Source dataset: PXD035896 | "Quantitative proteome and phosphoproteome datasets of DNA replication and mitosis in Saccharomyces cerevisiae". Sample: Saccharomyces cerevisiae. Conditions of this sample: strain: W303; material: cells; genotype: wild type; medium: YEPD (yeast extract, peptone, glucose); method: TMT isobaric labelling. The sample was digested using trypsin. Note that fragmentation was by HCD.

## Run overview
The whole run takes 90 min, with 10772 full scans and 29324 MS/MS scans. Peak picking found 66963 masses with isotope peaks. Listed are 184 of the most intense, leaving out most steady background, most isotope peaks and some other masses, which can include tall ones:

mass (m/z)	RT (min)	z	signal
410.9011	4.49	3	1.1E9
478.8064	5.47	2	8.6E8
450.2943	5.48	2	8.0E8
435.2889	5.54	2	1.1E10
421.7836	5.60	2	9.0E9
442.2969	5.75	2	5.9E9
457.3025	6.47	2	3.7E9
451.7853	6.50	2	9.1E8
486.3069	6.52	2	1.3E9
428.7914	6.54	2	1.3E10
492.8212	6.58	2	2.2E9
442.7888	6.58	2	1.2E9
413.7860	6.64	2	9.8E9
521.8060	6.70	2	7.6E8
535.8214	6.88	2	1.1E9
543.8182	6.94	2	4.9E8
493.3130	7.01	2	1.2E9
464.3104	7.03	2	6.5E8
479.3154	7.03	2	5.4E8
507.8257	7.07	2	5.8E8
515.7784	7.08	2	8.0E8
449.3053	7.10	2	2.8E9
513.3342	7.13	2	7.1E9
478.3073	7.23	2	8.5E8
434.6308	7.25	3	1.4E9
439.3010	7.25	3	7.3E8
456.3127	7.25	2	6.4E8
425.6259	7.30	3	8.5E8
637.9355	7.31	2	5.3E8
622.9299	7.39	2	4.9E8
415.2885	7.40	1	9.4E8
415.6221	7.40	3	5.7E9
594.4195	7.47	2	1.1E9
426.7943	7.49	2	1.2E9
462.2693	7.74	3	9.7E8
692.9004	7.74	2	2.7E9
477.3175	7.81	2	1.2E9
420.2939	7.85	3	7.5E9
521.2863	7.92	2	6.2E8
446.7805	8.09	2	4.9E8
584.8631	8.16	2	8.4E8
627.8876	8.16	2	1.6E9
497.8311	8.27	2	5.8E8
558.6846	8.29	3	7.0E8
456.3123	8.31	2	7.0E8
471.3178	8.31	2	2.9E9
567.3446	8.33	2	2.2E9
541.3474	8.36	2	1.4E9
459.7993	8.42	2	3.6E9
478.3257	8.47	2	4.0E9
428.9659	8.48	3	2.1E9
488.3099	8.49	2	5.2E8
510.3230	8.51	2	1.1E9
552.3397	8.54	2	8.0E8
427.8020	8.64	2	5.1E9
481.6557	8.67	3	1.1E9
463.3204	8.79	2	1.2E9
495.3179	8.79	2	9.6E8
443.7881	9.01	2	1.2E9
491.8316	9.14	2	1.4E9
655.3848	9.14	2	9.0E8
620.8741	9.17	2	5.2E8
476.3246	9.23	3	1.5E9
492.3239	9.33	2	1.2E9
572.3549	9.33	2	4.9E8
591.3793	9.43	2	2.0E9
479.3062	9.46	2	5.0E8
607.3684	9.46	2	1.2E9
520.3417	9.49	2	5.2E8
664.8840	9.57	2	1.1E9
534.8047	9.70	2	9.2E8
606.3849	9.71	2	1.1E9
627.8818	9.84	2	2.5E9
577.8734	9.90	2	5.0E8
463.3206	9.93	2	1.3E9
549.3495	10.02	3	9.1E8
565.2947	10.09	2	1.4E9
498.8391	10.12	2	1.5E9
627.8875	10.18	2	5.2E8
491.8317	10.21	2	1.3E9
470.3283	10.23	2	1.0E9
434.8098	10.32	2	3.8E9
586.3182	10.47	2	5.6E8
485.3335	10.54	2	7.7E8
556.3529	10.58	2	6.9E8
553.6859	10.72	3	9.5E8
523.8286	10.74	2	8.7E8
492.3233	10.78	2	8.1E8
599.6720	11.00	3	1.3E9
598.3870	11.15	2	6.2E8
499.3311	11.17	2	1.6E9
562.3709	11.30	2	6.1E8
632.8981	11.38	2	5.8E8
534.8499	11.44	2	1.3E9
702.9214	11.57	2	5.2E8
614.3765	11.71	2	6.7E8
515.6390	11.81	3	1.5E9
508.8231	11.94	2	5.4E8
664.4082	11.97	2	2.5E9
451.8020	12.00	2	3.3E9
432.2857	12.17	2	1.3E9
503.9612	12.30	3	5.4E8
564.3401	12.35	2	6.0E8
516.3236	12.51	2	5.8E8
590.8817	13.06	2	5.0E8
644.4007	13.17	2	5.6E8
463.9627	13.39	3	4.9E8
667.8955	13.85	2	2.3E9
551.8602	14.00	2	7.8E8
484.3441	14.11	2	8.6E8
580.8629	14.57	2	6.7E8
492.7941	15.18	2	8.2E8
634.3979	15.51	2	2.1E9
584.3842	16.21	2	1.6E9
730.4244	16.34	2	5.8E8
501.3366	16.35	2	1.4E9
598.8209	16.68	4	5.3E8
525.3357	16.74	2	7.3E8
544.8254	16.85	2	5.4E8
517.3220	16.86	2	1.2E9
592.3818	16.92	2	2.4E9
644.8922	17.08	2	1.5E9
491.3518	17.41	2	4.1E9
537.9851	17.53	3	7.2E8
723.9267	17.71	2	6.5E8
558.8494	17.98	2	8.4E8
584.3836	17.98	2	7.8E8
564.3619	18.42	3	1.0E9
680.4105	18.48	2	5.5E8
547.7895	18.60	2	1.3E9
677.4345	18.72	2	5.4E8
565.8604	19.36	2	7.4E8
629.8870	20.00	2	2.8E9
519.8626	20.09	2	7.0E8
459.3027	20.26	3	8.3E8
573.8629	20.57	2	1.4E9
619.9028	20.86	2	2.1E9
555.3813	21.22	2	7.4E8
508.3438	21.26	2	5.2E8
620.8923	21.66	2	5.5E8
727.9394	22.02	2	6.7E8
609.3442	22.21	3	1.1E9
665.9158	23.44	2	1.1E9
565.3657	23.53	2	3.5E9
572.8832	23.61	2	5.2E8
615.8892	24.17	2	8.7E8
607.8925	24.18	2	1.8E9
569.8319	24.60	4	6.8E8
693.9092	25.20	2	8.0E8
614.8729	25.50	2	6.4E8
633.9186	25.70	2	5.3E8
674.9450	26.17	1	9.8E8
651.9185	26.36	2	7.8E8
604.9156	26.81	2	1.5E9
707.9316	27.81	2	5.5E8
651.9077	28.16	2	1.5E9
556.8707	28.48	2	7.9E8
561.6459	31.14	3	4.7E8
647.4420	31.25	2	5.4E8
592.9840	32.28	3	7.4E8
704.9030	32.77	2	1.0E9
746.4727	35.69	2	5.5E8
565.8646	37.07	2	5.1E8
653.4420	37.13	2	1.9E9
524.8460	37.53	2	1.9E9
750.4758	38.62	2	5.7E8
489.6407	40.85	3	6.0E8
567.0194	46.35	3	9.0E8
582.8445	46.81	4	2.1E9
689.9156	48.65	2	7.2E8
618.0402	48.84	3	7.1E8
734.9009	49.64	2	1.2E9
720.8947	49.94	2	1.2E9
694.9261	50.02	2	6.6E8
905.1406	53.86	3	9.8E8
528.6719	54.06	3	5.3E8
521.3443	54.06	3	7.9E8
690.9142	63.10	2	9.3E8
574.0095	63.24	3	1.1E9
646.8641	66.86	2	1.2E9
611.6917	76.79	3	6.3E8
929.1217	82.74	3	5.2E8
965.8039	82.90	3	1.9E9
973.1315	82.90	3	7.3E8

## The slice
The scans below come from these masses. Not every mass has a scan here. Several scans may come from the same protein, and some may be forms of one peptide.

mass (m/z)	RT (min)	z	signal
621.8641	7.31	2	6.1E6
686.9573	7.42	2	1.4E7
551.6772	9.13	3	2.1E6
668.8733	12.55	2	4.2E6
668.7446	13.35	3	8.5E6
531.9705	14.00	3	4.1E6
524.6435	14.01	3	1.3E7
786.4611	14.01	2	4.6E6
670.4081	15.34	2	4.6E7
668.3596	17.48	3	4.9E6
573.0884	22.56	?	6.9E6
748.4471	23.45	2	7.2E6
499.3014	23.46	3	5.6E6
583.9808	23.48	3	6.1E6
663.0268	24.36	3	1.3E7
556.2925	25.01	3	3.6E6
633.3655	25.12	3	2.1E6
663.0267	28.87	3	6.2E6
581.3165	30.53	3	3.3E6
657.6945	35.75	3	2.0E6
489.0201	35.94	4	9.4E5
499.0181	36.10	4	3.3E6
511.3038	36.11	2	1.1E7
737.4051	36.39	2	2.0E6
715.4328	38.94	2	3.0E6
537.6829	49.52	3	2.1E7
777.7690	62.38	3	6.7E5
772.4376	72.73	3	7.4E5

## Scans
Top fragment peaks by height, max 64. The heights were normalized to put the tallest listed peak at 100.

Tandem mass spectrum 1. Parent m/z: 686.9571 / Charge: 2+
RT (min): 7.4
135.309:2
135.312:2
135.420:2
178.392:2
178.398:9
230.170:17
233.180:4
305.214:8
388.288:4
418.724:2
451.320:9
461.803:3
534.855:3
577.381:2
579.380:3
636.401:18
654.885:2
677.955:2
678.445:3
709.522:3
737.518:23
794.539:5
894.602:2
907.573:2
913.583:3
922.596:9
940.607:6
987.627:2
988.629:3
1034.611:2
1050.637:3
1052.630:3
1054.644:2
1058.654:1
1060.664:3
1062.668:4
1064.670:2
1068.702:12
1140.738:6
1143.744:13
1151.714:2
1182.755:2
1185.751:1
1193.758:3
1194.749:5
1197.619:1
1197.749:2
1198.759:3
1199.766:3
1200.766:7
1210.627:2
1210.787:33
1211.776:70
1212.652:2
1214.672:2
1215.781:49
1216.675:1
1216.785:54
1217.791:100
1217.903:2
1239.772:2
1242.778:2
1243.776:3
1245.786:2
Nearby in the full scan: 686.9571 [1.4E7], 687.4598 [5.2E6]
What each peak is: no ion series assigned
Top candidate: unidentified

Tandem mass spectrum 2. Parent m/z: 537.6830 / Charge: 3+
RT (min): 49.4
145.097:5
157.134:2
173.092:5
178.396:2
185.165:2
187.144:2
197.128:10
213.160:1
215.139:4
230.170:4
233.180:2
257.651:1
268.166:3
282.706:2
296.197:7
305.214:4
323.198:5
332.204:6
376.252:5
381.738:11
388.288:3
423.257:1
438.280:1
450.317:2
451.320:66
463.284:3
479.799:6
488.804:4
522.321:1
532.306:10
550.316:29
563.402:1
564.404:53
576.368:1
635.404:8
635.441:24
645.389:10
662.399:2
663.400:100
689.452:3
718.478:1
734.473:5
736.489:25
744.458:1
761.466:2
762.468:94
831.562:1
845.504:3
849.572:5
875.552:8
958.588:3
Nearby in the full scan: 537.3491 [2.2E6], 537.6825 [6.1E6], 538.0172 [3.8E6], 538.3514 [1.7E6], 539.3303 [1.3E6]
What each peak is: 145.097 internal TA-CO, 173.092 internal TA, 185.165 internal LV-CO, 187.144 internal IT-CO, 197.128 internal IT-H2O, 213.160 internal LV, 215.139 internal IT, 282.706 y2++, 305.214 tag ion, 376.252 b1, 451.320 y1, 463.284 b2, 522.321 a3, 532.306 b3-H2O, 550.316 b3, 564.404 y2, 635.404 a4, 635.441 y3, 645.389 b4-H2O, 663.400 b4, 718.478 y4-H2O, 734.473 a5, 736.489 y4, 744.458 b5-H2O, 762.468 b5, 831.562 y5-H2O, 849.572 y5, 875.552 b6, 958.588 b7-H2O
Top candidate: [TMTpro]-ASSLVITALK[TMTpro]
Confidence: 0.99
Protein: Large ribosomal subunit protein uL11A (RPL12A, P0CX53)

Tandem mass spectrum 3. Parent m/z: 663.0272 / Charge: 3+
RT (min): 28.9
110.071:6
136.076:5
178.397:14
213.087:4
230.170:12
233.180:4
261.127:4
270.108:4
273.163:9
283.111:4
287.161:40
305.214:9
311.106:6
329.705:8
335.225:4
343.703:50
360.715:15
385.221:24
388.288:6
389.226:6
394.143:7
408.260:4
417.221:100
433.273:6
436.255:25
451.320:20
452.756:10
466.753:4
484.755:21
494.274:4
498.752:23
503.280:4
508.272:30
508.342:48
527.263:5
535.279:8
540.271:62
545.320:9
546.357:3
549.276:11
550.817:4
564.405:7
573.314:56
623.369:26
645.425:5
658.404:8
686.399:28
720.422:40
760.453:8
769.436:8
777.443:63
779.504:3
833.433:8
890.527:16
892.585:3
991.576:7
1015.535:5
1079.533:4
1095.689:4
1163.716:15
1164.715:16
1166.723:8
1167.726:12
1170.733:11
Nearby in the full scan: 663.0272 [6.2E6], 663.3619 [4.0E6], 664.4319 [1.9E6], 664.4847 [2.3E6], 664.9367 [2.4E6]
What each peak is: 110.071 imm H, 136.076 imm Y, 213.087 internal PD, 261.127 internal LM[Oxidation], 270.108 internal GPD, 283.111 internal M[Oxidation]Y-CO, 287.161 b2++, 305.214 tag ion, 311.106 internal M[Oxidation]Y, 343.703 b3++, 360.715 y4++, 389.226 y5++, 408.260 a1, 417.221 b4++, 436.255 b1, 451.320 y1, 498.752 b5++, 508.342 y2, 540.271 b6-H2O++, 545.320 a2, 549.276 b6++, 573.314 b2, 623.369 y3, 658.404 a3, 686.399 b3, 720.422 y4, 769.436 b4-CH4SO, 777.443 y5, 833.433 b4, 890.527 y6, 991.576 y7, 1079.533 b6-H2O
Top candidate: [TMTpro]-MHLM[Oxidation]YTLGPDGK[TMTpro]
Confidence: 0.99
Protein: H/ACA ribonucleoprotein complex subunit NOP10 (NOP10, Q6Q547)

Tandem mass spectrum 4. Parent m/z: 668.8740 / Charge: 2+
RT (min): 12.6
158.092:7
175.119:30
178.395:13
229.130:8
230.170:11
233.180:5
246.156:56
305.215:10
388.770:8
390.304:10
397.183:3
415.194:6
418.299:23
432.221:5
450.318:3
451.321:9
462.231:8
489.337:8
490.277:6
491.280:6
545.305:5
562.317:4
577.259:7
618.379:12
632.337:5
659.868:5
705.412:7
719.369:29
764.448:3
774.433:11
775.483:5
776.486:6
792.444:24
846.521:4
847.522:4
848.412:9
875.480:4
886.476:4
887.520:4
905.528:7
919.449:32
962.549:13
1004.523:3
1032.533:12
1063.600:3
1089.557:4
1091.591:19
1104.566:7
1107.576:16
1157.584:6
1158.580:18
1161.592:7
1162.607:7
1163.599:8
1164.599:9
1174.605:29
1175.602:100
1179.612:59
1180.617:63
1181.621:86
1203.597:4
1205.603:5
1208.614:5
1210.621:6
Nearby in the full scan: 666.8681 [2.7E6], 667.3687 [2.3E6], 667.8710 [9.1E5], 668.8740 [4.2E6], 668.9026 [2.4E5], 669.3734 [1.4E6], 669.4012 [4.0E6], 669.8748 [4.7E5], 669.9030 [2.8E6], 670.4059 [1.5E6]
What each peak is: 158.092 y1-NH3, 175.119 y1, 229.130 y2-NH3, 246.156 y2, 305.215 tag ion, 390.304 a1, 415.194 y4-NH3, 418.299 b1, 432.221 y4, 489.337 b2, 545.305 y5, 618.379 b3, 632.337 y6, 659.868 prec-H2O++, 705.412 b4, 719.369 y7, 764.448 a5, 774.433 b5-H2O, 792.444 b5, 848.412 y8, 887.520 b6-H2O, 905.528 b6, 919.449 y9, 962.549 b7, 1063.600 a8, 1091.591 b8
Top candidate: [TMTpro]-LAESSIGEAR
Confidence: 0.99
Protein: Translation machinery-associated protein 22 (TMA22, P47089)

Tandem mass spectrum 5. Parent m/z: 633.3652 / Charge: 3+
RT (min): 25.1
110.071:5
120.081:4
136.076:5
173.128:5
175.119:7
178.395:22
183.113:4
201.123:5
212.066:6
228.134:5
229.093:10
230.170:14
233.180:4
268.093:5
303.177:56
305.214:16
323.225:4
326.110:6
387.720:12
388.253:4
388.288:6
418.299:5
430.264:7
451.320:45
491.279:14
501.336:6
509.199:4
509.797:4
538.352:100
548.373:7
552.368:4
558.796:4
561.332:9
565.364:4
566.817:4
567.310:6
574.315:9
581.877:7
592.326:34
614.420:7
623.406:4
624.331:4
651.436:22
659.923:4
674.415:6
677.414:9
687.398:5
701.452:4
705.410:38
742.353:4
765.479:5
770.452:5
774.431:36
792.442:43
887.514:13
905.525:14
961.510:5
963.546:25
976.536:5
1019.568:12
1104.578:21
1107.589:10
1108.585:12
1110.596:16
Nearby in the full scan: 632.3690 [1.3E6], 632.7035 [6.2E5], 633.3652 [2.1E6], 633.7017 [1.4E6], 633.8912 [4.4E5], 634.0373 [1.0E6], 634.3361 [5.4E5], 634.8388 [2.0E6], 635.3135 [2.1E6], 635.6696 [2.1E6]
What each peak is: 173.128 internal LS-CO, 183.113 internal LS-H2O, 201.123 internal LS, 228.134 internal LN, 229.093 internal NN, 305.214 tag ion, 451.320 y1, 491.279 b2, 538.352 y2, 574.315 b3-H2O, 592.326 b3, 651.436 y3, 677.414 a4, 687.398 b4-H2O, 705.410 b4, 765.479 y4, 774.431 b5-H2O, 792.442 b5, 887.514 b6-H2O, 905.525 b6, 976.536 y6-NH3, 1019.568 b7
Top candidate: [TMTpro]-GETLSLNNNISK[TMTpro]
Confidence: 0.99
Protein: Protein AIR2 (AIR2, Q12476)

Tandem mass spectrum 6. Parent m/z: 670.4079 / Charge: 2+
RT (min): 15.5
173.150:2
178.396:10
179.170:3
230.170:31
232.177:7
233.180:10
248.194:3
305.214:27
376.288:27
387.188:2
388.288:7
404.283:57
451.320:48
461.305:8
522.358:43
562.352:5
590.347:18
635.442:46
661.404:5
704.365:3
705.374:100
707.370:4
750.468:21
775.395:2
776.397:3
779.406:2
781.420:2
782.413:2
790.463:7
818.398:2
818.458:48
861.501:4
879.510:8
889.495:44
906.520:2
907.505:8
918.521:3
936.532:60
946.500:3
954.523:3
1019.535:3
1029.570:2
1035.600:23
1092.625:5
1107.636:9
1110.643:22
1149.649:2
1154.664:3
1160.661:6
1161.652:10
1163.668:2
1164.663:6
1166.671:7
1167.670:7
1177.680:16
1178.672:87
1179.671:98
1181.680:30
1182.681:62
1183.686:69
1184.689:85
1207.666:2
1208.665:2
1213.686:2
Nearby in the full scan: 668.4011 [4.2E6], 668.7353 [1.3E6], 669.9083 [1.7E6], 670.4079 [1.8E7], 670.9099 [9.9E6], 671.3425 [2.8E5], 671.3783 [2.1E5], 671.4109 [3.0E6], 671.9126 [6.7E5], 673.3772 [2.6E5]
What each peak is: 305.214 tag ion, 376.288 a1, 404.283 b1, 451.320 y1, 461.305 b2, 522.358 y2, 562.352 a3, 590.347 b3, 635.442 y3, 661.404 prec-H2O++, 705.374 b4, 750.468 y4, 790.463 a5, 818.458 b5, 861.501 y5-H2O, 879.510 y5, 889.495 b6, 918.521 y6-H2O, 936.532 y6
Top candidate: [TMTpro]-VGEDIAK[TMTpro]
Confidence: 0.99
Protein: Large ribosomal subunit protein uL11A (RPL12A, P0CX53)

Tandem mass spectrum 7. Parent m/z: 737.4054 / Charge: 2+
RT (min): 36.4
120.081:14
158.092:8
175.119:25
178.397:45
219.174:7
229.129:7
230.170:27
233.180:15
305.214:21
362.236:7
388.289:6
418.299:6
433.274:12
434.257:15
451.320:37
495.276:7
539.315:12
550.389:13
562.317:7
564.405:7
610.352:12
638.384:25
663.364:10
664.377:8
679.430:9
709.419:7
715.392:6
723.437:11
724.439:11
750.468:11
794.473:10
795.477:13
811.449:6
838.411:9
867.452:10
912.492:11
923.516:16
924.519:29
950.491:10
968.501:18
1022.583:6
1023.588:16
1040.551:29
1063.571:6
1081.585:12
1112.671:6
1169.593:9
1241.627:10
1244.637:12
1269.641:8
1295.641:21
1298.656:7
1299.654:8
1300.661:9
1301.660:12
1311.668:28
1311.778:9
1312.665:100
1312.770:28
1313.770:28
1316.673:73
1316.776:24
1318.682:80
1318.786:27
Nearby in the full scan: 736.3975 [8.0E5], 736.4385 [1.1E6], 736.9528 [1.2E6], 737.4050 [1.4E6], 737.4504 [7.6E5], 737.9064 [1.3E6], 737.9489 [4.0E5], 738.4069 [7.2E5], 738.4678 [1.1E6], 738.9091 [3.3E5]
What each peak is: 120.081 imm F, 158.092 y1-NH3, 175.119 y1, 229.129 y2-NH3, 305.214 tag ion, 434.257 b1, 562.317 b2, 663.364 b3, 664.377 y6, 811.449 y7, 867.452 b5, 912.492 y8, 950.491 b6-H2O, 968.501 b6, 1040.551 y9, 1063.571 b7-H2O, 1081.585 b7
Top candidate: [TMTpro]-EQTFGTLFAR
Confidence: 0.99
Protein: 1,3-beta-glucan synthase component FKS1 (FKS1, P38631) (or a close relative)

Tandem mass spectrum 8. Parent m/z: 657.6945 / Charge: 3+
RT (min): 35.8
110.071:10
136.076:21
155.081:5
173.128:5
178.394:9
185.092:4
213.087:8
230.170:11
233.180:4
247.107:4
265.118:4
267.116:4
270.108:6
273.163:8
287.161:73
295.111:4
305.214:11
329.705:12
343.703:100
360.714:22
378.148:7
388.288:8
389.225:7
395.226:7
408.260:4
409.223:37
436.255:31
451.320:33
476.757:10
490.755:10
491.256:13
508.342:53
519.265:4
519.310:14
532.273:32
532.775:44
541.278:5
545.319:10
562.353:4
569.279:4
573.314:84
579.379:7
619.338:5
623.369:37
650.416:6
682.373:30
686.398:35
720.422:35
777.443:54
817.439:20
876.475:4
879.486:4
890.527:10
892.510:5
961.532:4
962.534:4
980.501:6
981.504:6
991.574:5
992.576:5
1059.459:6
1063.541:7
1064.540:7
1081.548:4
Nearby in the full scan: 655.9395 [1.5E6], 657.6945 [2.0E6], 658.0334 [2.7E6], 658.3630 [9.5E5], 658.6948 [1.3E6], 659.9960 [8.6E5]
Relative to scan 3, this peptide measures about 16.00 Da lighter. Shared peaks include that scan's y2, y3, y4, y4++, y5, y5++, y6 and y7. Moved by the same mass, divided by the ion's charge: that scan's b4 to 817.439, b4++ to 409.223, b5++ to 490.755, b6++ to 541.278.
What each peak is: 110.071 imm H, 136.076 imm Y, 155.081 internal GP, 185.092 internal PD-CO, 213.087 internal PD, 247.107 internal YT-H2O, 265.118 internal YT, 267.116 internal MY-CO, 270.108 internal GPD, 287.161 b2++, 295.111 internal MY, 305.214 tag ion, 343.703 b3++, 360.714 y4++, 389.225 y5++, 408.260 a1, 409.223 b4++, 436.255 b1, 451.320 y1, 490.755 b5++, 508.342 y2, 532.273 b6-H2O++, 541.278 b6++, 545.319 a2, 573.314 b2, 623.369 y3, 686.398 b3, 720.422 y4, 777.443 y5, 817.439 b4, 890.527 y6, 980.501 b5, 981.504 b5 M+1, 991.574 y7, 1063.541 b6-H2O, 1064.540 b6-H2O M+1, 1081.548 b6
Top candidate: [TMTpro]-MHLMYTLGPDGK[TMTpro]
Confidence: 0.99
Protein: H/ACA ribonucleoprotein complex subunit NOP10 (NOP10, Q6Q547)
Probably co-isolated: [TMTpro]-VDYPISLNDAQK[TMTpro], charge 3, m/z 657.70; its peaks: 519.310 b2, 579.379 y2, 650.416 y3, 682.373 b3, 879.486 y5, 892.510 b5, 992.576 y6

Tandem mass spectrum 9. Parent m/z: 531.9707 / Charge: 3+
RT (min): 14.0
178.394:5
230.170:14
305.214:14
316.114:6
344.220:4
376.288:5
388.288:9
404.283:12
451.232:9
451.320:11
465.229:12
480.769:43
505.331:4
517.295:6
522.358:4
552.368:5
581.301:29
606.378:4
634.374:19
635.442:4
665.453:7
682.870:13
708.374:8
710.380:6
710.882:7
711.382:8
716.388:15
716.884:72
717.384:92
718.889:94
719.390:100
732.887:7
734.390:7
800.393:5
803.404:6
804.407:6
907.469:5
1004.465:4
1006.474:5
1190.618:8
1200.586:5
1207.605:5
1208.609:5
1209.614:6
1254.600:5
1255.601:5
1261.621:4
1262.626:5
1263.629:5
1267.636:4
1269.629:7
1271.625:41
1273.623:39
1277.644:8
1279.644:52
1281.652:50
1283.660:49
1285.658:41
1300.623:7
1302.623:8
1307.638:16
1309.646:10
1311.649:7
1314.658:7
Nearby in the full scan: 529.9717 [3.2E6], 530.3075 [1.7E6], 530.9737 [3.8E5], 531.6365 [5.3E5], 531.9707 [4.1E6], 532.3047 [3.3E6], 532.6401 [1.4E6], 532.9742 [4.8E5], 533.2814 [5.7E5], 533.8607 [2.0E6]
What each peak is: 305.214 tag ion, 376.288 a1, 404.283 b1, 451.320 y1, 480.769 y6++, 505.331 b2, 552.368 y2, 606.378 a3, 634.374 b3, 665.453 y3, 1190.618 y8
Top candidate: [TMTpro]-VTESGEITK[TMTpro] plus a sodium ion in place of a proton (+21.982 Da), site not determined
Confidence: 0.40
Protein: H/ACA ribonucleoprotein complex subunit NOP10 (NOP10, Q6Q547), if the peptide is right

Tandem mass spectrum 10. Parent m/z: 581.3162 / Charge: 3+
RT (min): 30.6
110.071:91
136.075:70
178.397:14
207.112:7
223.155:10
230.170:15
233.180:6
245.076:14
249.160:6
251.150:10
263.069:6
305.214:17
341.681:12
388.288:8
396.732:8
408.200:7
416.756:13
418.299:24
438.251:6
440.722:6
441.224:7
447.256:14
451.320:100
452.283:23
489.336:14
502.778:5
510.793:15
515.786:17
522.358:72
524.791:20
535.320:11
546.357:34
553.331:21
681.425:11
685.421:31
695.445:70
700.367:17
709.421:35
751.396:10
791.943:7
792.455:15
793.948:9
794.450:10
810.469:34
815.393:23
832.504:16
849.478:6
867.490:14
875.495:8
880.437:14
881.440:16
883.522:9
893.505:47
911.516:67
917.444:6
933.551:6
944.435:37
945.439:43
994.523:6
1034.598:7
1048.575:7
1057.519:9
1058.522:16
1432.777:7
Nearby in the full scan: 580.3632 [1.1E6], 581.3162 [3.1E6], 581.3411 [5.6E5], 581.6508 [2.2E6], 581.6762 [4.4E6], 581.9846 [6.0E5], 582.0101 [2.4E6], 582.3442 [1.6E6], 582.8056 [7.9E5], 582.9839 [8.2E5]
What each peak is: 136.075 imm Y, 305.214 tag ion, 451.320 y1, 452.283 b1, 522.358 y2, 535.320 b2-H2O, 553.331 b2, 685.421 y3, 700.367 b3, 751.396 b4-CH4SO, 815.393 b4, 880.437 b5-CH4SO, 881.440 b5-CH4SO M+1, 944.435 b5, 945.439 b5 M+1, 1057.519 b6
Top candidate: [TMTpro]-FTM[Oxidation]DELYAK[TMTpro]
Confidence: 0.99
Protein: Peptidyl-tRNA hydrolase 2 (PTH2, P34222)

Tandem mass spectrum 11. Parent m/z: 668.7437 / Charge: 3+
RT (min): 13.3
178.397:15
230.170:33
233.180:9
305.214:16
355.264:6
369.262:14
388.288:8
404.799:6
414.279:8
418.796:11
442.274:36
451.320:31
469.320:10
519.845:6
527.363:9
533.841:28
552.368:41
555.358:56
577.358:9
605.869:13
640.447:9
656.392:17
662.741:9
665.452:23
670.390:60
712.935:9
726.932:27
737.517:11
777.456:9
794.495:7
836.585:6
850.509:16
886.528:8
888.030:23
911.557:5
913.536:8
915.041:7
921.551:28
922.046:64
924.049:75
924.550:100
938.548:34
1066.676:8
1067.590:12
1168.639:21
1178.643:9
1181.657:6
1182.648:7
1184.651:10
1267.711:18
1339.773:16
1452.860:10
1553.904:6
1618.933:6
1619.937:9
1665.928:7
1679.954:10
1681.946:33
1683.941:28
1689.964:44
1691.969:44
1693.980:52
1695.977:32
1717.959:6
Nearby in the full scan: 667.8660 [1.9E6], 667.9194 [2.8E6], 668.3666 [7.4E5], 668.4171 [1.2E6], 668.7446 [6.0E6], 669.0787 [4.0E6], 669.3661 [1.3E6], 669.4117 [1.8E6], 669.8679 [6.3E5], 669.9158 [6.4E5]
What each peak is: 305.214 tag ion, 369.262 b1++, 418.796 b2++, 451.320 y1, 469.320 b3++, 533.841 b4++, 552.368 y2, 577.358 b5++, 605.869 b6++, 662.741 prec-H2O+++, 665.452 y3, 670.390 b7++, 726.932 b8++, 737.517 b1, 777.456 b9++, 794.495 y4, 836.585 b2, 938.548 y6, 1066.676 b4, 1067.590 y7, 1168.639 y8, 1267.711 y9, 1339.773 b7, 1452.860 b8, 1553.904 b9
Top candidate: [TMTpro]-K[TMTpro]VTESGEITK[TMTpro]
Confidence: 0.99
Protein: H/ACA ribonucleoprotein complex subunit NOP10 (NOP10, Q6Q547)

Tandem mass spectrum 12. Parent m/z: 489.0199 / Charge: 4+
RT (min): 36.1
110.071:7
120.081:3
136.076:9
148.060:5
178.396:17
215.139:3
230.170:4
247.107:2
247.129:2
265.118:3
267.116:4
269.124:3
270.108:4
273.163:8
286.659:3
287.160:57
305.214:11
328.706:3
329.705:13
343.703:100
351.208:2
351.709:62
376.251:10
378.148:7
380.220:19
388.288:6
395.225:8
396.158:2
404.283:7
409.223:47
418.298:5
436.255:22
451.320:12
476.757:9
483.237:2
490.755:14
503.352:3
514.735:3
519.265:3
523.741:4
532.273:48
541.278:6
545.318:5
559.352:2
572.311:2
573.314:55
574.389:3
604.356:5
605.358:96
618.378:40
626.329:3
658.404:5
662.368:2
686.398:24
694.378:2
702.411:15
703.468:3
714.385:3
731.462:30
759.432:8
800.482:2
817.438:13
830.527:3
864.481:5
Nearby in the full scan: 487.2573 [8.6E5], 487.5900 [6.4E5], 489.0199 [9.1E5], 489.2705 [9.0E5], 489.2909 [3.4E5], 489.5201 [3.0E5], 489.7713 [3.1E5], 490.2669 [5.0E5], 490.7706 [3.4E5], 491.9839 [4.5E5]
Compared with scan 8, the neutral mass is about 18.01 Da lighter. The peaks in common include scan 8's b2++, b3, b3++, b4, b4++, b5++, b6++ and y1. Shifted by that mass, divided by the ion's charge: scan 8's y3 to 605.358, y4 to 702.411, y4++ to 351.709, y5 to 759.432, y5++ to 380.220.
What each peak is: 110.071 imm H, 136.076 imm Y, 215.139 internal TL, 247.107 internal YT-H2O, 265.118 internal YT, 287.160 b2++, 305.214 tag ion, 343.703 b3++, 351.709 y4++, 378.148 internal MYT-H2O, 380.220 y5++, 396.158 internal MYT, 409.223 b4++, 436.255 b1, 451.320 y1, 490.755 b5++, 532.273 b6-H2O++, 541.278 b6++, 545.318 a2, 573.314 b2, 605.358 y3, 626.329 b8++, 658.404 a3, 686.398 b3, 702.411 y4, 759.432 y5, 817.438 b4
Top candidate: [TMTpro]-MHLMYTLGPD[Dehydrated]GK[TMTpro]
Confidence: 0.90
Protein: H/ACA ribonucleoprotein complex subunit NOP10 (NOP10, Q6Q547)

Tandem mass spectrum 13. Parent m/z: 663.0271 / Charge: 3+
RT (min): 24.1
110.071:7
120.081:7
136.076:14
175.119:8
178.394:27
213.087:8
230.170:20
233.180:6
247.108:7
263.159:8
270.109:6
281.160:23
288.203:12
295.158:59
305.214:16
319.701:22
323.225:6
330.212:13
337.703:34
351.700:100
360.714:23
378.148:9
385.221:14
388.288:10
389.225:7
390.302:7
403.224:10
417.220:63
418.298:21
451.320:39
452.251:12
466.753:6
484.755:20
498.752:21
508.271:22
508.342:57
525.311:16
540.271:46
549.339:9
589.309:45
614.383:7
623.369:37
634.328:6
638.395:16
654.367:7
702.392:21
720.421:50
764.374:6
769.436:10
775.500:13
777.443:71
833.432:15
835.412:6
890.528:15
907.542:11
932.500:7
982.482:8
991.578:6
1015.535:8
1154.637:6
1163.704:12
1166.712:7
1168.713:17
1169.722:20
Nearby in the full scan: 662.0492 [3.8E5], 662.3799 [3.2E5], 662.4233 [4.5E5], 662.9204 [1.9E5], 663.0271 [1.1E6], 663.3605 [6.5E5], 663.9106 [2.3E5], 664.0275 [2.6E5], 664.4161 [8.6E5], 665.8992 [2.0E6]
Same precursor as scan 3, but 5 min earlier. A modification may sit on another residue here, which would move the fragments between the two sites. Shared peaks include that scan's y2, y3, y4, y4++, y5, y5++, y6 and y7.
What each peak is: 110.071 imm H, 136.076 imm Y, 213.087 internal PD, 270.109 internal GPD, 295.158 b2++, 305.214 tag ion, 351.700 b3++, 360.714 y4++, 389.225 y5++, 417.220 b4++, 451.320 y1, 452.251 b1, 498.752 b5++, 508.342 y2, 525.311 b2-CH4SO, 540.271 b6-H2O++, 589.309 b2, 623.369 y3, 634.328 b8++, 638.395 b3-CH4SO, 702.392 b3, 720.421 y4, 769.436 b4-CH4SO, 777.443 y5, 833.432 b4, 890.528 y6, 932.500 b5-CH4SO, 991.578 y7, 1154.637 y8
Top candidate: [TMTpro]-M[Oxidation]HLMYTLGPDGK[TMTpro]
Confidence: 0.99
Protein: H/ACA ribonucleoprotein complex subunit NOP10 (NOP10, Q6Q547)

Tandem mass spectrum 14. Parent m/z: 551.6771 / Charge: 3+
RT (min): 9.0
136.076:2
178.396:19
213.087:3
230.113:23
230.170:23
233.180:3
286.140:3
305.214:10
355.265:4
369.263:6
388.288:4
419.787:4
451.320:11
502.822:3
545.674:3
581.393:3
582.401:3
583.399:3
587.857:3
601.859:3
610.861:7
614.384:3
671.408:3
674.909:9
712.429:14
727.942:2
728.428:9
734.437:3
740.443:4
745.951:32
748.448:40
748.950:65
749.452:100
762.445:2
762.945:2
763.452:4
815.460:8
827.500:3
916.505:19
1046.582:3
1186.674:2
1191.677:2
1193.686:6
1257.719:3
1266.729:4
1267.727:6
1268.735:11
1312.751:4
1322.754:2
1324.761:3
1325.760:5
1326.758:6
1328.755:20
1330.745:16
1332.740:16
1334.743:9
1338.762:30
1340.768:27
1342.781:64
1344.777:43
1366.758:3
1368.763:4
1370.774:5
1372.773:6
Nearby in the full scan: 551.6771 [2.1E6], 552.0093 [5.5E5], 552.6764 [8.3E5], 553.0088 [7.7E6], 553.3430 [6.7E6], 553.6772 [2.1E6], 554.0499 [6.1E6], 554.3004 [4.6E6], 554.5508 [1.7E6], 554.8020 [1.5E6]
What each peak is: 136.076 imm Y, 305.214 tag ion, 369.263 b1++, 419.787 b2++, 451.320 y1, 545.674 prec-H2O+++, 601.859 b6++, 614.384 y2, 671.408 y3, 728.428 y4, 815.460 y5, 916.505 y6
Top candidate: [TMTpro]-K[TMTpro]TSGGYK[TMTpro]
Confidence: 0.90
Protein: UPF0495 protein YPR010C-A (YPR010C-A, A5Z2X5)

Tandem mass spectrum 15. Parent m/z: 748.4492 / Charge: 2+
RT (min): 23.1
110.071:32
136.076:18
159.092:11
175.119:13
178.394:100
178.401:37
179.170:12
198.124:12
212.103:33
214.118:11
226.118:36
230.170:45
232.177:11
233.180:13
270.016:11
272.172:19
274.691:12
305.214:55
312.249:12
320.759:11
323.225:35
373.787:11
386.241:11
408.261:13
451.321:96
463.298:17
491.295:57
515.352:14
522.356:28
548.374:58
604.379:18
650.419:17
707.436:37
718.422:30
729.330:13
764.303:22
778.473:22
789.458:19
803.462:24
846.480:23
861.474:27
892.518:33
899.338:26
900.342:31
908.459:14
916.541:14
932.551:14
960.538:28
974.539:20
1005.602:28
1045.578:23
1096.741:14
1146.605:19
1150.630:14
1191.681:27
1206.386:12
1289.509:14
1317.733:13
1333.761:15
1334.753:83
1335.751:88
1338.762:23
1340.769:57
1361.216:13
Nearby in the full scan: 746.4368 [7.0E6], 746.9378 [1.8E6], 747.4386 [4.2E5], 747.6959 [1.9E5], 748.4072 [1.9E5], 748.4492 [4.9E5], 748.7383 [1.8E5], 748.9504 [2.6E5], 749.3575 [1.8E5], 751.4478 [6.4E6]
What each peak is: 159.092 imm W, 305.214 tag ion, 451.321 y1, 463.298 a1, 491.295 b1, 522.356 y2, 604.379 b2, 650.419 y3, 707.436 y4, 718.422 b3, 778.473 y5, 789.458 b4, 846.480 b5, 892.518 y6, 974.539 b6, 1005.602 y7, 1045.578 b7
Top candidate: [TMTpro]-WLNAGQAK[TMTpro]
Confidence: 0.99
Protein: Peptidyl-tRNA hydrolase 2 (PTH2, P34222)

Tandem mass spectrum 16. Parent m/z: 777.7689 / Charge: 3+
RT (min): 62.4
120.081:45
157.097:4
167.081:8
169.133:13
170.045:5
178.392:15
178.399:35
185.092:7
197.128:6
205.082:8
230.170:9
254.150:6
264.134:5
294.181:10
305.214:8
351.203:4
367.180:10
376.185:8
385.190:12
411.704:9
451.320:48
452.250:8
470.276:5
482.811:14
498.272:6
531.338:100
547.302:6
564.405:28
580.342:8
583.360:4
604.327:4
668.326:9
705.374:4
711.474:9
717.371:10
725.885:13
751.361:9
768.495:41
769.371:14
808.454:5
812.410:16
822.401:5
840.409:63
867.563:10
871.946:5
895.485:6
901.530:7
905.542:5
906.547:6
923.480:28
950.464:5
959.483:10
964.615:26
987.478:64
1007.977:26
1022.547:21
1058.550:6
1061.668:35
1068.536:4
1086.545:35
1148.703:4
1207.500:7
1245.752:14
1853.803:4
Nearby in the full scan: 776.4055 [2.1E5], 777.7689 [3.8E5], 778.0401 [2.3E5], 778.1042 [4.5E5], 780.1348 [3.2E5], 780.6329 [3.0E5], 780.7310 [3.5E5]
What each peak is: 120.081 imm F, 157.097 internal VG, 167.081 internal PS-H2O, 169.133 internal VP-CO, 185.092 internal PS, 197.128 internal VP, 254.150 internal PVG, 294.181 internal PPV, 305.214 tag ion, 351.203 internal PPVG, 451.320 y1, 452.250 b1, 482.811 y6++, 498.272 internal PPVGF, 531.338 y7++, 564.405 y2, 604.327 b3-CH4SO, 668.326 b3, 705.374 b4-CH4SO, 711.474 y3, 751.361 b4-H2O, 768.495 y4, 769.371 b4, 812.410 a5, 822.401 b5-H2O, 840.409 b5, 867.563 y5, 923.480 b6-CH4SO, 959.483 a6, 964.615 y6, 987.478 b6, 1022.547 b7-CH4SO, 1058.550 a7, 1061.668 y7, 1068.536 b7-H2O, 1086.545 b7, 1148.703 y8, 1245.752 y9
Top candidate: [TMTpro]-M[Oxidation]TDTAFVPSPPVGFIK[TMTpro]
Confidence: 0.99
Protein: AP-1-like transcription factor YAP4 (CIN5, P40917)

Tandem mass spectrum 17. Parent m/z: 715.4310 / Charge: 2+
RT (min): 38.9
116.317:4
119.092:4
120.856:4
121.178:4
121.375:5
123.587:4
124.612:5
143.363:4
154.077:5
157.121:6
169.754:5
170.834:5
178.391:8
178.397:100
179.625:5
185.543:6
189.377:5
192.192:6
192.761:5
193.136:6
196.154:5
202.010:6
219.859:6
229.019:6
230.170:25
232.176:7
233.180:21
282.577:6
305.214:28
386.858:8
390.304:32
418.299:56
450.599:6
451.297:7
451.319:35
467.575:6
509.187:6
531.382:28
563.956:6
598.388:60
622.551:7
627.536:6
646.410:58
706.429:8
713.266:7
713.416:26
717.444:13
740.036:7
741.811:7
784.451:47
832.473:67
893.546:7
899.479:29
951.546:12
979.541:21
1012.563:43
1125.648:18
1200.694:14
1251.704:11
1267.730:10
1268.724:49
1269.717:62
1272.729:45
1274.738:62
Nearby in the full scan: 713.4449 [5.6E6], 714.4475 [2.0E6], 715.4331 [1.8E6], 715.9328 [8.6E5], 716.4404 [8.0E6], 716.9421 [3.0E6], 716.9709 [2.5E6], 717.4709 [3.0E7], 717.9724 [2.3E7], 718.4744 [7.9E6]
What each peak is: 305.214 tag ion, 390.304 a1, 418.299 b1, 451.319 y1, 531.382 b2, 598.388 y2, 646.410 b3, 706.429 prec-H2O++, 713.416 y3, 717.444 b4, 784.451 y4, 832.473 b5, 899.479 y5, 951.546 a6, 979.541 b6, 1012.563 y6
Top candidate: [TMTpro]-LIDADFK[TMTpro]
Confidence: 0.99
Protein: Protein SCM3 (SCM3, Q12334)

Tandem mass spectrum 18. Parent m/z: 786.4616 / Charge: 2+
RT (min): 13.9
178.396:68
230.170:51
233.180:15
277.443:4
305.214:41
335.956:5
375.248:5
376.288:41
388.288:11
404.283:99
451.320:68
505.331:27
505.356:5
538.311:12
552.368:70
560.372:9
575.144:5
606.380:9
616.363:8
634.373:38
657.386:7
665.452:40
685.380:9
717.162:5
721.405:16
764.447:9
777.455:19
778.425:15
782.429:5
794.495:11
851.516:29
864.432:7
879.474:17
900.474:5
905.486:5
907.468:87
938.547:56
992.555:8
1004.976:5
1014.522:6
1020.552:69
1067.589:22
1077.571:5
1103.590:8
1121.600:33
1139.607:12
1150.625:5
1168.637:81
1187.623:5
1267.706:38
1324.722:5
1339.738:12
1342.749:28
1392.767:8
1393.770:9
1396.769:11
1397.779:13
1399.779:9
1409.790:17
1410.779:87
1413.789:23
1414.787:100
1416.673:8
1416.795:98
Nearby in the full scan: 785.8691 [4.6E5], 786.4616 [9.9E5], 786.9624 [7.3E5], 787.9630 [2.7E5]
Relative to scan 11, the neutral mass is about 432.30 Da lighter. Shared peaks include scan 11's y1, y2, y3, y4, y6, y7 and y8. Shifted by that mass: that scan's b2 to 404.283 (b1 here), b4 to 634.373 (b3 here), b7 to 907.468 (b6 here), b8 to 1020.552 (b7 here), b9 to 1121.600 (b8 here).
What each peak is: 305.214 tag ion, 376.288 a1, 404.283 b1, 451.320 y1, 505.331 b2, 552.368 y2, 606.380 a3, 616.363 b3-H2O, 634.373 b3, 665.452 y3, 721.405 b4, 777.455 prec-H2O++, 778.425 b5, 794.495 y4, 851.516 y5, 879.474 a6, 907.468 b6, 938.547 y6, 992.555 a7, 1020.552 b7, 1067.589 y7, 1103.590 b8-H2O, 1121.600 b8, 1150.625 y8-H2O, 1168.637 y8
Top candidate: [TMTpro]-VTESGEITK[TMTpro]
Confidence: 0.99
Protein: H/ACA ribonucleoprotein complex subunit NOP10 (NOP10, Q6Q547)

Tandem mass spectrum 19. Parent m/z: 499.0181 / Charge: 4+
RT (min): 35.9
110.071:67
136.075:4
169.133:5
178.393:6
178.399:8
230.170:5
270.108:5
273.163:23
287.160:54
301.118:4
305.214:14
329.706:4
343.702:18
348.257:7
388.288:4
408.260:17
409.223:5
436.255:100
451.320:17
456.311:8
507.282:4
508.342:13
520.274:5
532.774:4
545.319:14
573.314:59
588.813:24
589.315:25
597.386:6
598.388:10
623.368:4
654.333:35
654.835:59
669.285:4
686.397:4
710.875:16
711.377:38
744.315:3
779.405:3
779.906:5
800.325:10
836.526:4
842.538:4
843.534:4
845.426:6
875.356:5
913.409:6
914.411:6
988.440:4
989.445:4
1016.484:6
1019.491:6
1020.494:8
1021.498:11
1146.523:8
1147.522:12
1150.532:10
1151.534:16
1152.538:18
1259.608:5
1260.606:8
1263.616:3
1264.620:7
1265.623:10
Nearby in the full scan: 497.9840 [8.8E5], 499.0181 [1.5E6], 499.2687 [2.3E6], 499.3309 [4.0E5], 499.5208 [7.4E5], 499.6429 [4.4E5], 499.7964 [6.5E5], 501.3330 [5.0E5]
Against scan 8, the neutral mass is about 21.98 Da heavier. Recurring here: that scan's b1, b2, b2++, b3, b3++, b4++, y1 and y2.
What each peak is: 110.071 imm H, 136.075 imm Y, 287.160 b2++, 305.214 tag ion, 343.702 b3++, 408.260 a1, 409.223 b4++, 436.255 b1, 451.320 y1, 507.282 y7++, 508.342 y2, 545.319 a2, 573.314 b2, 588.813 y8++, 589.315 y8++ M+1, 654.333 y9++, 686.397 b3, 710.875 y10++, 779.405 y11++, 779.906 y11++ M+1
Top candidate: [TMTpro]-MHLMYTLGPDGK[TMTpro] with a sodium ion in place of a proton (+21.982 Da); the site is not settled
Confidence: 0.90
Protein: H/ACA ribonucleoprotein complex subunit NOP10 (NOP10, Q6Q547)

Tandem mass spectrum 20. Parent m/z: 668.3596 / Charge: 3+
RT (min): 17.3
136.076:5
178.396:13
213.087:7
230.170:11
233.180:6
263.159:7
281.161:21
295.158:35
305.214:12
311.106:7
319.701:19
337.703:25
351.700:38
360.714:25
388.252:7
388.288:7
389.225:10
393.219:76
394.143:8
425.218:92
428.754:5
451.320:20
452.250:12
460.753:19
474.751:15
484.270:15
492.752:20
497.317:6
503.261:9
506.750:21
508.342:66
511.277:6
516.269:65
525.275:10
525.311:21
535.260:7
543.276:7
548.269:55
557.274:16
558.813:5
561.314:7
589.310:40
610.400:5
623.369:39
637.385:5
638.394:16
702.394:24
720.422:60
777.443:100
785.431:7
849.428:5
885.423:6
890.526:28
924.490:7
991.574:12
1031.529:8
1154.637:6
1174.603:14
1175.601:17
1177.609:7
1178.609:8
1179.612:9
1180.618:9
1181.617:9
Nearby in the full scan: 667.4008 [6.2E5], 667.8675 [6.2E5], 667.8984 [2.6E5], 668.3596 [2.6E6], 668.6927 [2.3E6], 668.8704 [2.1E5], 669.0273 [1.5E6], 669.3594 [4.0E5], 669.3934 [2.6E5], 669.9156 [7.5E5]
Relative to scan 3, the neutral mass is about 16.00 Da heavier. The peaks in common include that scan's y2, y3, y4, y4++, y5, y5++, y6 and y7. Shifted by that mass, divided by the ion's charge: scan 3's b1 to 452.250, b2 to 589.310, b2++ to 295.158, b3 to 702.394, b3++ to 351.700.
What each peak is: 136.076 imm Y, 213.087 internal PD, 295.158 b2++, 305.214 tag ion, 311.106 internal M[Oxidation]Y, 351.700 b3++, 360.714 y4++, 389.225 y5++, 425.218 b4++, 451.320 y1, 452.250 b1, 506.750 b5++, 508.342 y2, 525.311 b2-CH4SO, 548.269 b6-H2O++, 557.274 b6++, 561.314 a2, 589.310 b2, 623.369 y3, 638.394 b3-CH4SO, 702.394 b3, 720.422 y4, 777.443 y5, 785.431 b4-CH4SO, 849.428 b4, 890.526 y6, 991.574 y7, 1154.637 y8
Top candidate: [TMTpro]-M[Oxidation]HLM[Oxidation]YTLGPDGK[TMTpro]
Confidence: 0.99
Protein: H/ACA ribonucleoprotein complex subunit NOP10 (NOP10, Q6Q547)

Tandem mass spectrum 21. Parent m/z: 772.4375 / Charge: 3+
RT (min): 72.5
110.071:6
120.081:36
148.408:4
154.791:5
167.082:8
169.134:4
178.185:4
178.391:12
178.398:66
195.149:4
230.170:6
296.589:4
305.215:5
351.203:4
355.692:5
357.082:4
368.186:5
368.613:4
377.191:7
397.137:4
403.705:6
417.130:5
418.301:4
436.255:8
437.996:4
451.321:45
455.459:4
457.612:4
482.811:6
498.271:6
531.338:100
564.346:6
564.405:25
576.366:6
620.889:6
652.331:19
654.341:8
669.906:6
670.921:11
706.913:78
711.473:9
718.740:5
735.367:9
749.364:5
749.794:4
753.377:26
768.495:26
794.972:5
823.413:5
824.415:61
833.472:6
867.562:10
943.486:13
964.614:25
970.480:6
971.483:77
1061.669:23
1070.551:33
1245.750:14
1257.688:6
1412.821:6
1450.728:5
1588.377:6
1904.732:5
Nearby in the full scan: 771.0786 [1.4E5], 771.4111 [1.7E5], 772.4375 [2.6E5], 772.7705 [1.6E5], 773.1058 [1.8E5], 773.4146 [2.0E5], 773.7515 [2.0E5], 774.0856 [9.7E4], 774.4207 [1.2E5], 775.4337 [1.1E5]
Compared with scan 16, this peptide measures about 15.99 Da lighter. Recurring here: scan 16's y3, y4, y5, y6, y6++, y7, y7++ and y9. Moved by the same mass: scan 16's b1 to 436.255, b3 to 652.331, b4 to 753.377, b5 to 824.415, b6 to 971.483.
What each peak is: 120.081 imm F, 305.215 tag ion, 351.203 internal PPVG, 436.255 b1, 451.321 y1, 482.811 y6++, 498.271 internal PPVGF, 531.338 y7++, 564.405 y2, 652.331 b3, 711.473 y3, 735.367 b4-H2O, 753.377 b4, 768.495 y4, 824.415 b5, 867.562 y5, 943.486 a6, 964.614 y6, 971.483 b6, 1061.669 y7, 1070.551 b7, 1245.750 y9
Top candidate: [TMTpro]-MTDTAFVPSPPVGFIK[TMTpro]
Confidence: 0.99
Protein: AP-1-like transcription factor YAP4 (CIN5, P40917)

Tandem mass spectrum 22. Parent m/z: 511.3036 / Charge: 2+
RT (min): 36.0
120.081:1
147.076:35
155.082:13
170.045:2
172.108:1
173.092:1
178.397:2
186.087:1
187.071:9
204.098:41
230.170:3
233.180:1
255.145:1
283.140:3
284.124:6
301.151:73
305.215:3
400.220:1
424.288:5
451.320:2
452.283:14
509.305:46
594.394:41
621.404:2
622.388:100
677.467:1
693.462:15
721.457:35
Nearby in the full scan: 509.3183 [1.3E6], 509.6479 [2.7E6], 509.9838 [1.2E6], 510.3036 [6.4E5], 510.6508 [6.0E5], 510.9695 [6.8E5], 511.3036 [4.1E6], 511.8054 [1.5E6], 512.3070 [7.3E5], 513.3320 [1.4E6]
What each peak is: 120.081 imm F, 147.076 y1, 155.082 internal PG, 186.087 y2-H2O, 187.071 y2-NH3, 204.098 y2, 283.140 y3-H2O, 284.124 y3-NH3, 301.151 y3, 305.215 tag ion, 400.220 y4, 424.288 a1, 452.283 b1, 509.305 b2, 594.394 a3, 622.388 b3, 693.462 a4, 721.457 b4
Top candidate: [TMTpro]-FGLVPGQ
Confidence: 0.99
Protein: H/ACA ribonucleoprotein complex subunit NOP10 (NOP10, Q6Q547)

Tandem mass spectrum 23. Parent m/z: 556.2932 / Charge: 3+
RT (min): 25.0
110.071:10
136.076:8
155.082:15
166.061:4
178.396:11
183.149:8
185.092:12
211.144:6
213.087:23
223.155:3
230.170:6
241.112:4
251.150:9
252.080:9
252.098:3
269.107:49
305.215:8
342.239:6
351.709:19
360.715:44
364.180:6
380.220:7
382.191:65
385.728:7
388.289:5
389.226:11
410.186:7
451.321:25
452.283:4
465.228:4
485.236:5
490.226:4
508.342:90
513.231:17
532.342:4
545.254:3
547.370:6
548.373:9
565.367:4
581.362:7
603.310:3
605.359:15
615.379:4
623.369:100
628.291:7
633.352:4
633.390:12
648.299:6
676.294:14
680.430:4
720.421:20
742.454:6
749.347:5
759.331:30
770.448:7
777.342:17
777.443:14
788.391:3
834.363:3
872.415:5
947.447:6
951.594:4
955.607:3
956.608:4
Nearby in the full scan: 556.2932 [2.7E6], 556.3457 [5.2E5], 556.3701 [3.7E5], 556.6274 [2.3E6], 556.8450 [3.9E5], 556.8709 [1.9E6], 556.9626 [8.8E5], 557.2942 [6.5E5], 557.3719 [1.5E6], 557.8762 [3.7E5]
Relative to scan 8, this peptide measures about 304.20 Da lighter. Shared peaks include scan 8's y1, y2, y3, y4, y4++, y5 and y5++. Shifted by that mass: scan 8's b2 to 269.107, b3 to 382.191, b4 to 513.231, b5 to 676.294, b6 to 777.342.
What each peak is: 110.071 imm H, 136.076 imm Y, 155.082 internal GP, 185.092 internal PD-CO, 213.087 internal PD, 223.155 internal HL-CO, 241.112 a2, 251.150 internal HL, 269.107 b2, 305.215 tag ion, 351.709 y4-H2O++, 360.715 y4++, 364.180 b3-H2O, 380.220 y5-H2O++, 382.191 b3, 389.226 y5++, 451.321 y1, 485.236 a4, 508.342 y2, 513.231 b4, 545.254 internal HLMY, 605.359 y3-H2O, 623.369 y3, 648.299 a5, 676.294 b5, 720.421 y4, 749.347 a6, 759.331 b6-H2O, 777.342 b6, 777.443 y5, 872.415 b7-H2O, 947.447 b8
Top candidate: MHLMYTLGPDGK[TMTpro]
Confidence: 0.99
Protein: H/ACA ribonucleoprotein complex subunit NOP10 (NOP10, Q6Q547)

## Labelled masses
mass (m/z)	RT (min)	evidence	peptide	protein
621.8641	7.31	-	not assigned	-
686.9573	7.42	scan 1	not assigned	-
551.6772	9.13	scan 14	[TMTpro]-K[TMTpro]TSGGYK[TMTpro]	YPR010C-A
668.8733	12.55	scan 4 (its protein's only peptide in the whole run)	[TMTpro]-LAESSIGEAR	TMA22 (rests on one peptide)
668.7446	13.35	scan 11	[TMTpro]-K[TMTpro]VTESGEITK[TMTpro]	NOP10
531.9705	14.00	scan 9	[TMTpro]-VTESGEITK[TMTpro], carrying a sodium ion in place of a proton (+21.982 Da) at an undetermined site (only a guess)	NOP10, if the peptide is right
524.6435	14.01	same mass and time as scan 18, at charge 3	[TMTpro]-VTESGEITK[TMTpro]	NOP10
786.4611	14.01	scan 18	[TMTpro]-VTESGEITK[TMTpro]	NOP10
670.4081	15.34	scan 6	[TMTpro]-VGEDIAK[TMTpro]	RPL12A
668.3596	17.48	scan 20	[TMTpro]-M[Oxidation]HLM[Oxidation]YTLGPDGK[TMTpro]	NOP10
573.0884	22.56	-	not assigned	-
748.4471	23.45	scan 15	[TMTpro]-WLNAGQAK[TMTpro]	PTH2
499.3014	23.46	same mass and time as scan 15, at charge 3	[TMTpro]-WLNAGQAK[TMTpro]	PTH2
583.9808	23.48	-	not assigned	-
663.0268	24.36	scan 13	[TMTpro]-M[Oxidation]HLMYTLGPDGK[TMTpro]	NOP10
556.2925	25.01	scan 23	MHLMYTLGPDGK[TMTpro]	NOP10
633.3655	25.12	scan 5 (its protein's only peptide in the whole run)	[TMTpro]-GETLSLNNNISK[TMTpro]	AIR2 (rests on one peptide)
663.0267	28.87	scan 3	[TMTpro]-MHLM[Oxidation]YTLGPDGK[TMTpro]	NOP10
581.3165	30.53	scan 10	[TMTpro]-FTM[Oxidation]DELYAK[TMTpro]	PTH2
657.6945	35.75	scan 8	[TMTpro]-MHLMYTLGPDGK[TMTpro]	NOP10
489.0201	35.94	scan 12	[TMTpro]-MHLMYTLGPD[Dehydrated]GK[TMTpro]	NOP10
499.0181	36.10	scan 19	[TMTpro]-MHLMYTLGPDGK[TMTpro] with a sodium ion in place of a proton (+21.982 Da); the site is not settled	NOP10
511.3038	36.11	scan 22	[TMTpro]-FGLVPGQ	NOP10
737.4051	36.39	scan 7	[TMTpro]-EQTFGTLFAR	FKS1 (or a close relative)
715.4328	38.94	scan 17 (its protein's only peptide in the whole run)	[TMTpro]-LIDADFK[TMTpro]	SCM3 (rests on one peptide)
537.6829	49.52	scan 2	[TMTpro]-ASSLVITALK[TMTpro]	RPL12A
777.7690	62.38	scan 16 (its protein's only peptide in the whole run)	[TMTpro]-M[Oxidation]TDTAFVPSPPVGFIK[TMTpro]	CIN5 (rests on one peptide)
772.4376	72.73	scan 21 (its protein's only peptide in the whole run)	[TMTpro]-MTDTAFVPSPPVGFIK[TMTpro]	CIN5 (rests on one peptide)

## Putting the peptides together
- Scans 2 and 6: 2 peptides of Large ribosomal subunit protein uL11A (RPL12A, P0CX53). These scans cover residues 42-48 and 77-86 of its 165 residues.
- Scans 3, 8, 11, 12, 13, 18, 19, 20, 22 and 23: 4 peptides of H/ACA ribonucleoprotein complex subunit NOP10 (NOP10, Q6Q547). These scans cover residues 1-12, 19-28 and 52-58 of its 58 residues. Scan 9 may belong here too.
- Scans 10 and 15: 2 peptides of Peptidyl-tRNA hydrolase 2 (PTH2, P34222). These scans cover residues 137-144 and 153-161 of its 208 residues.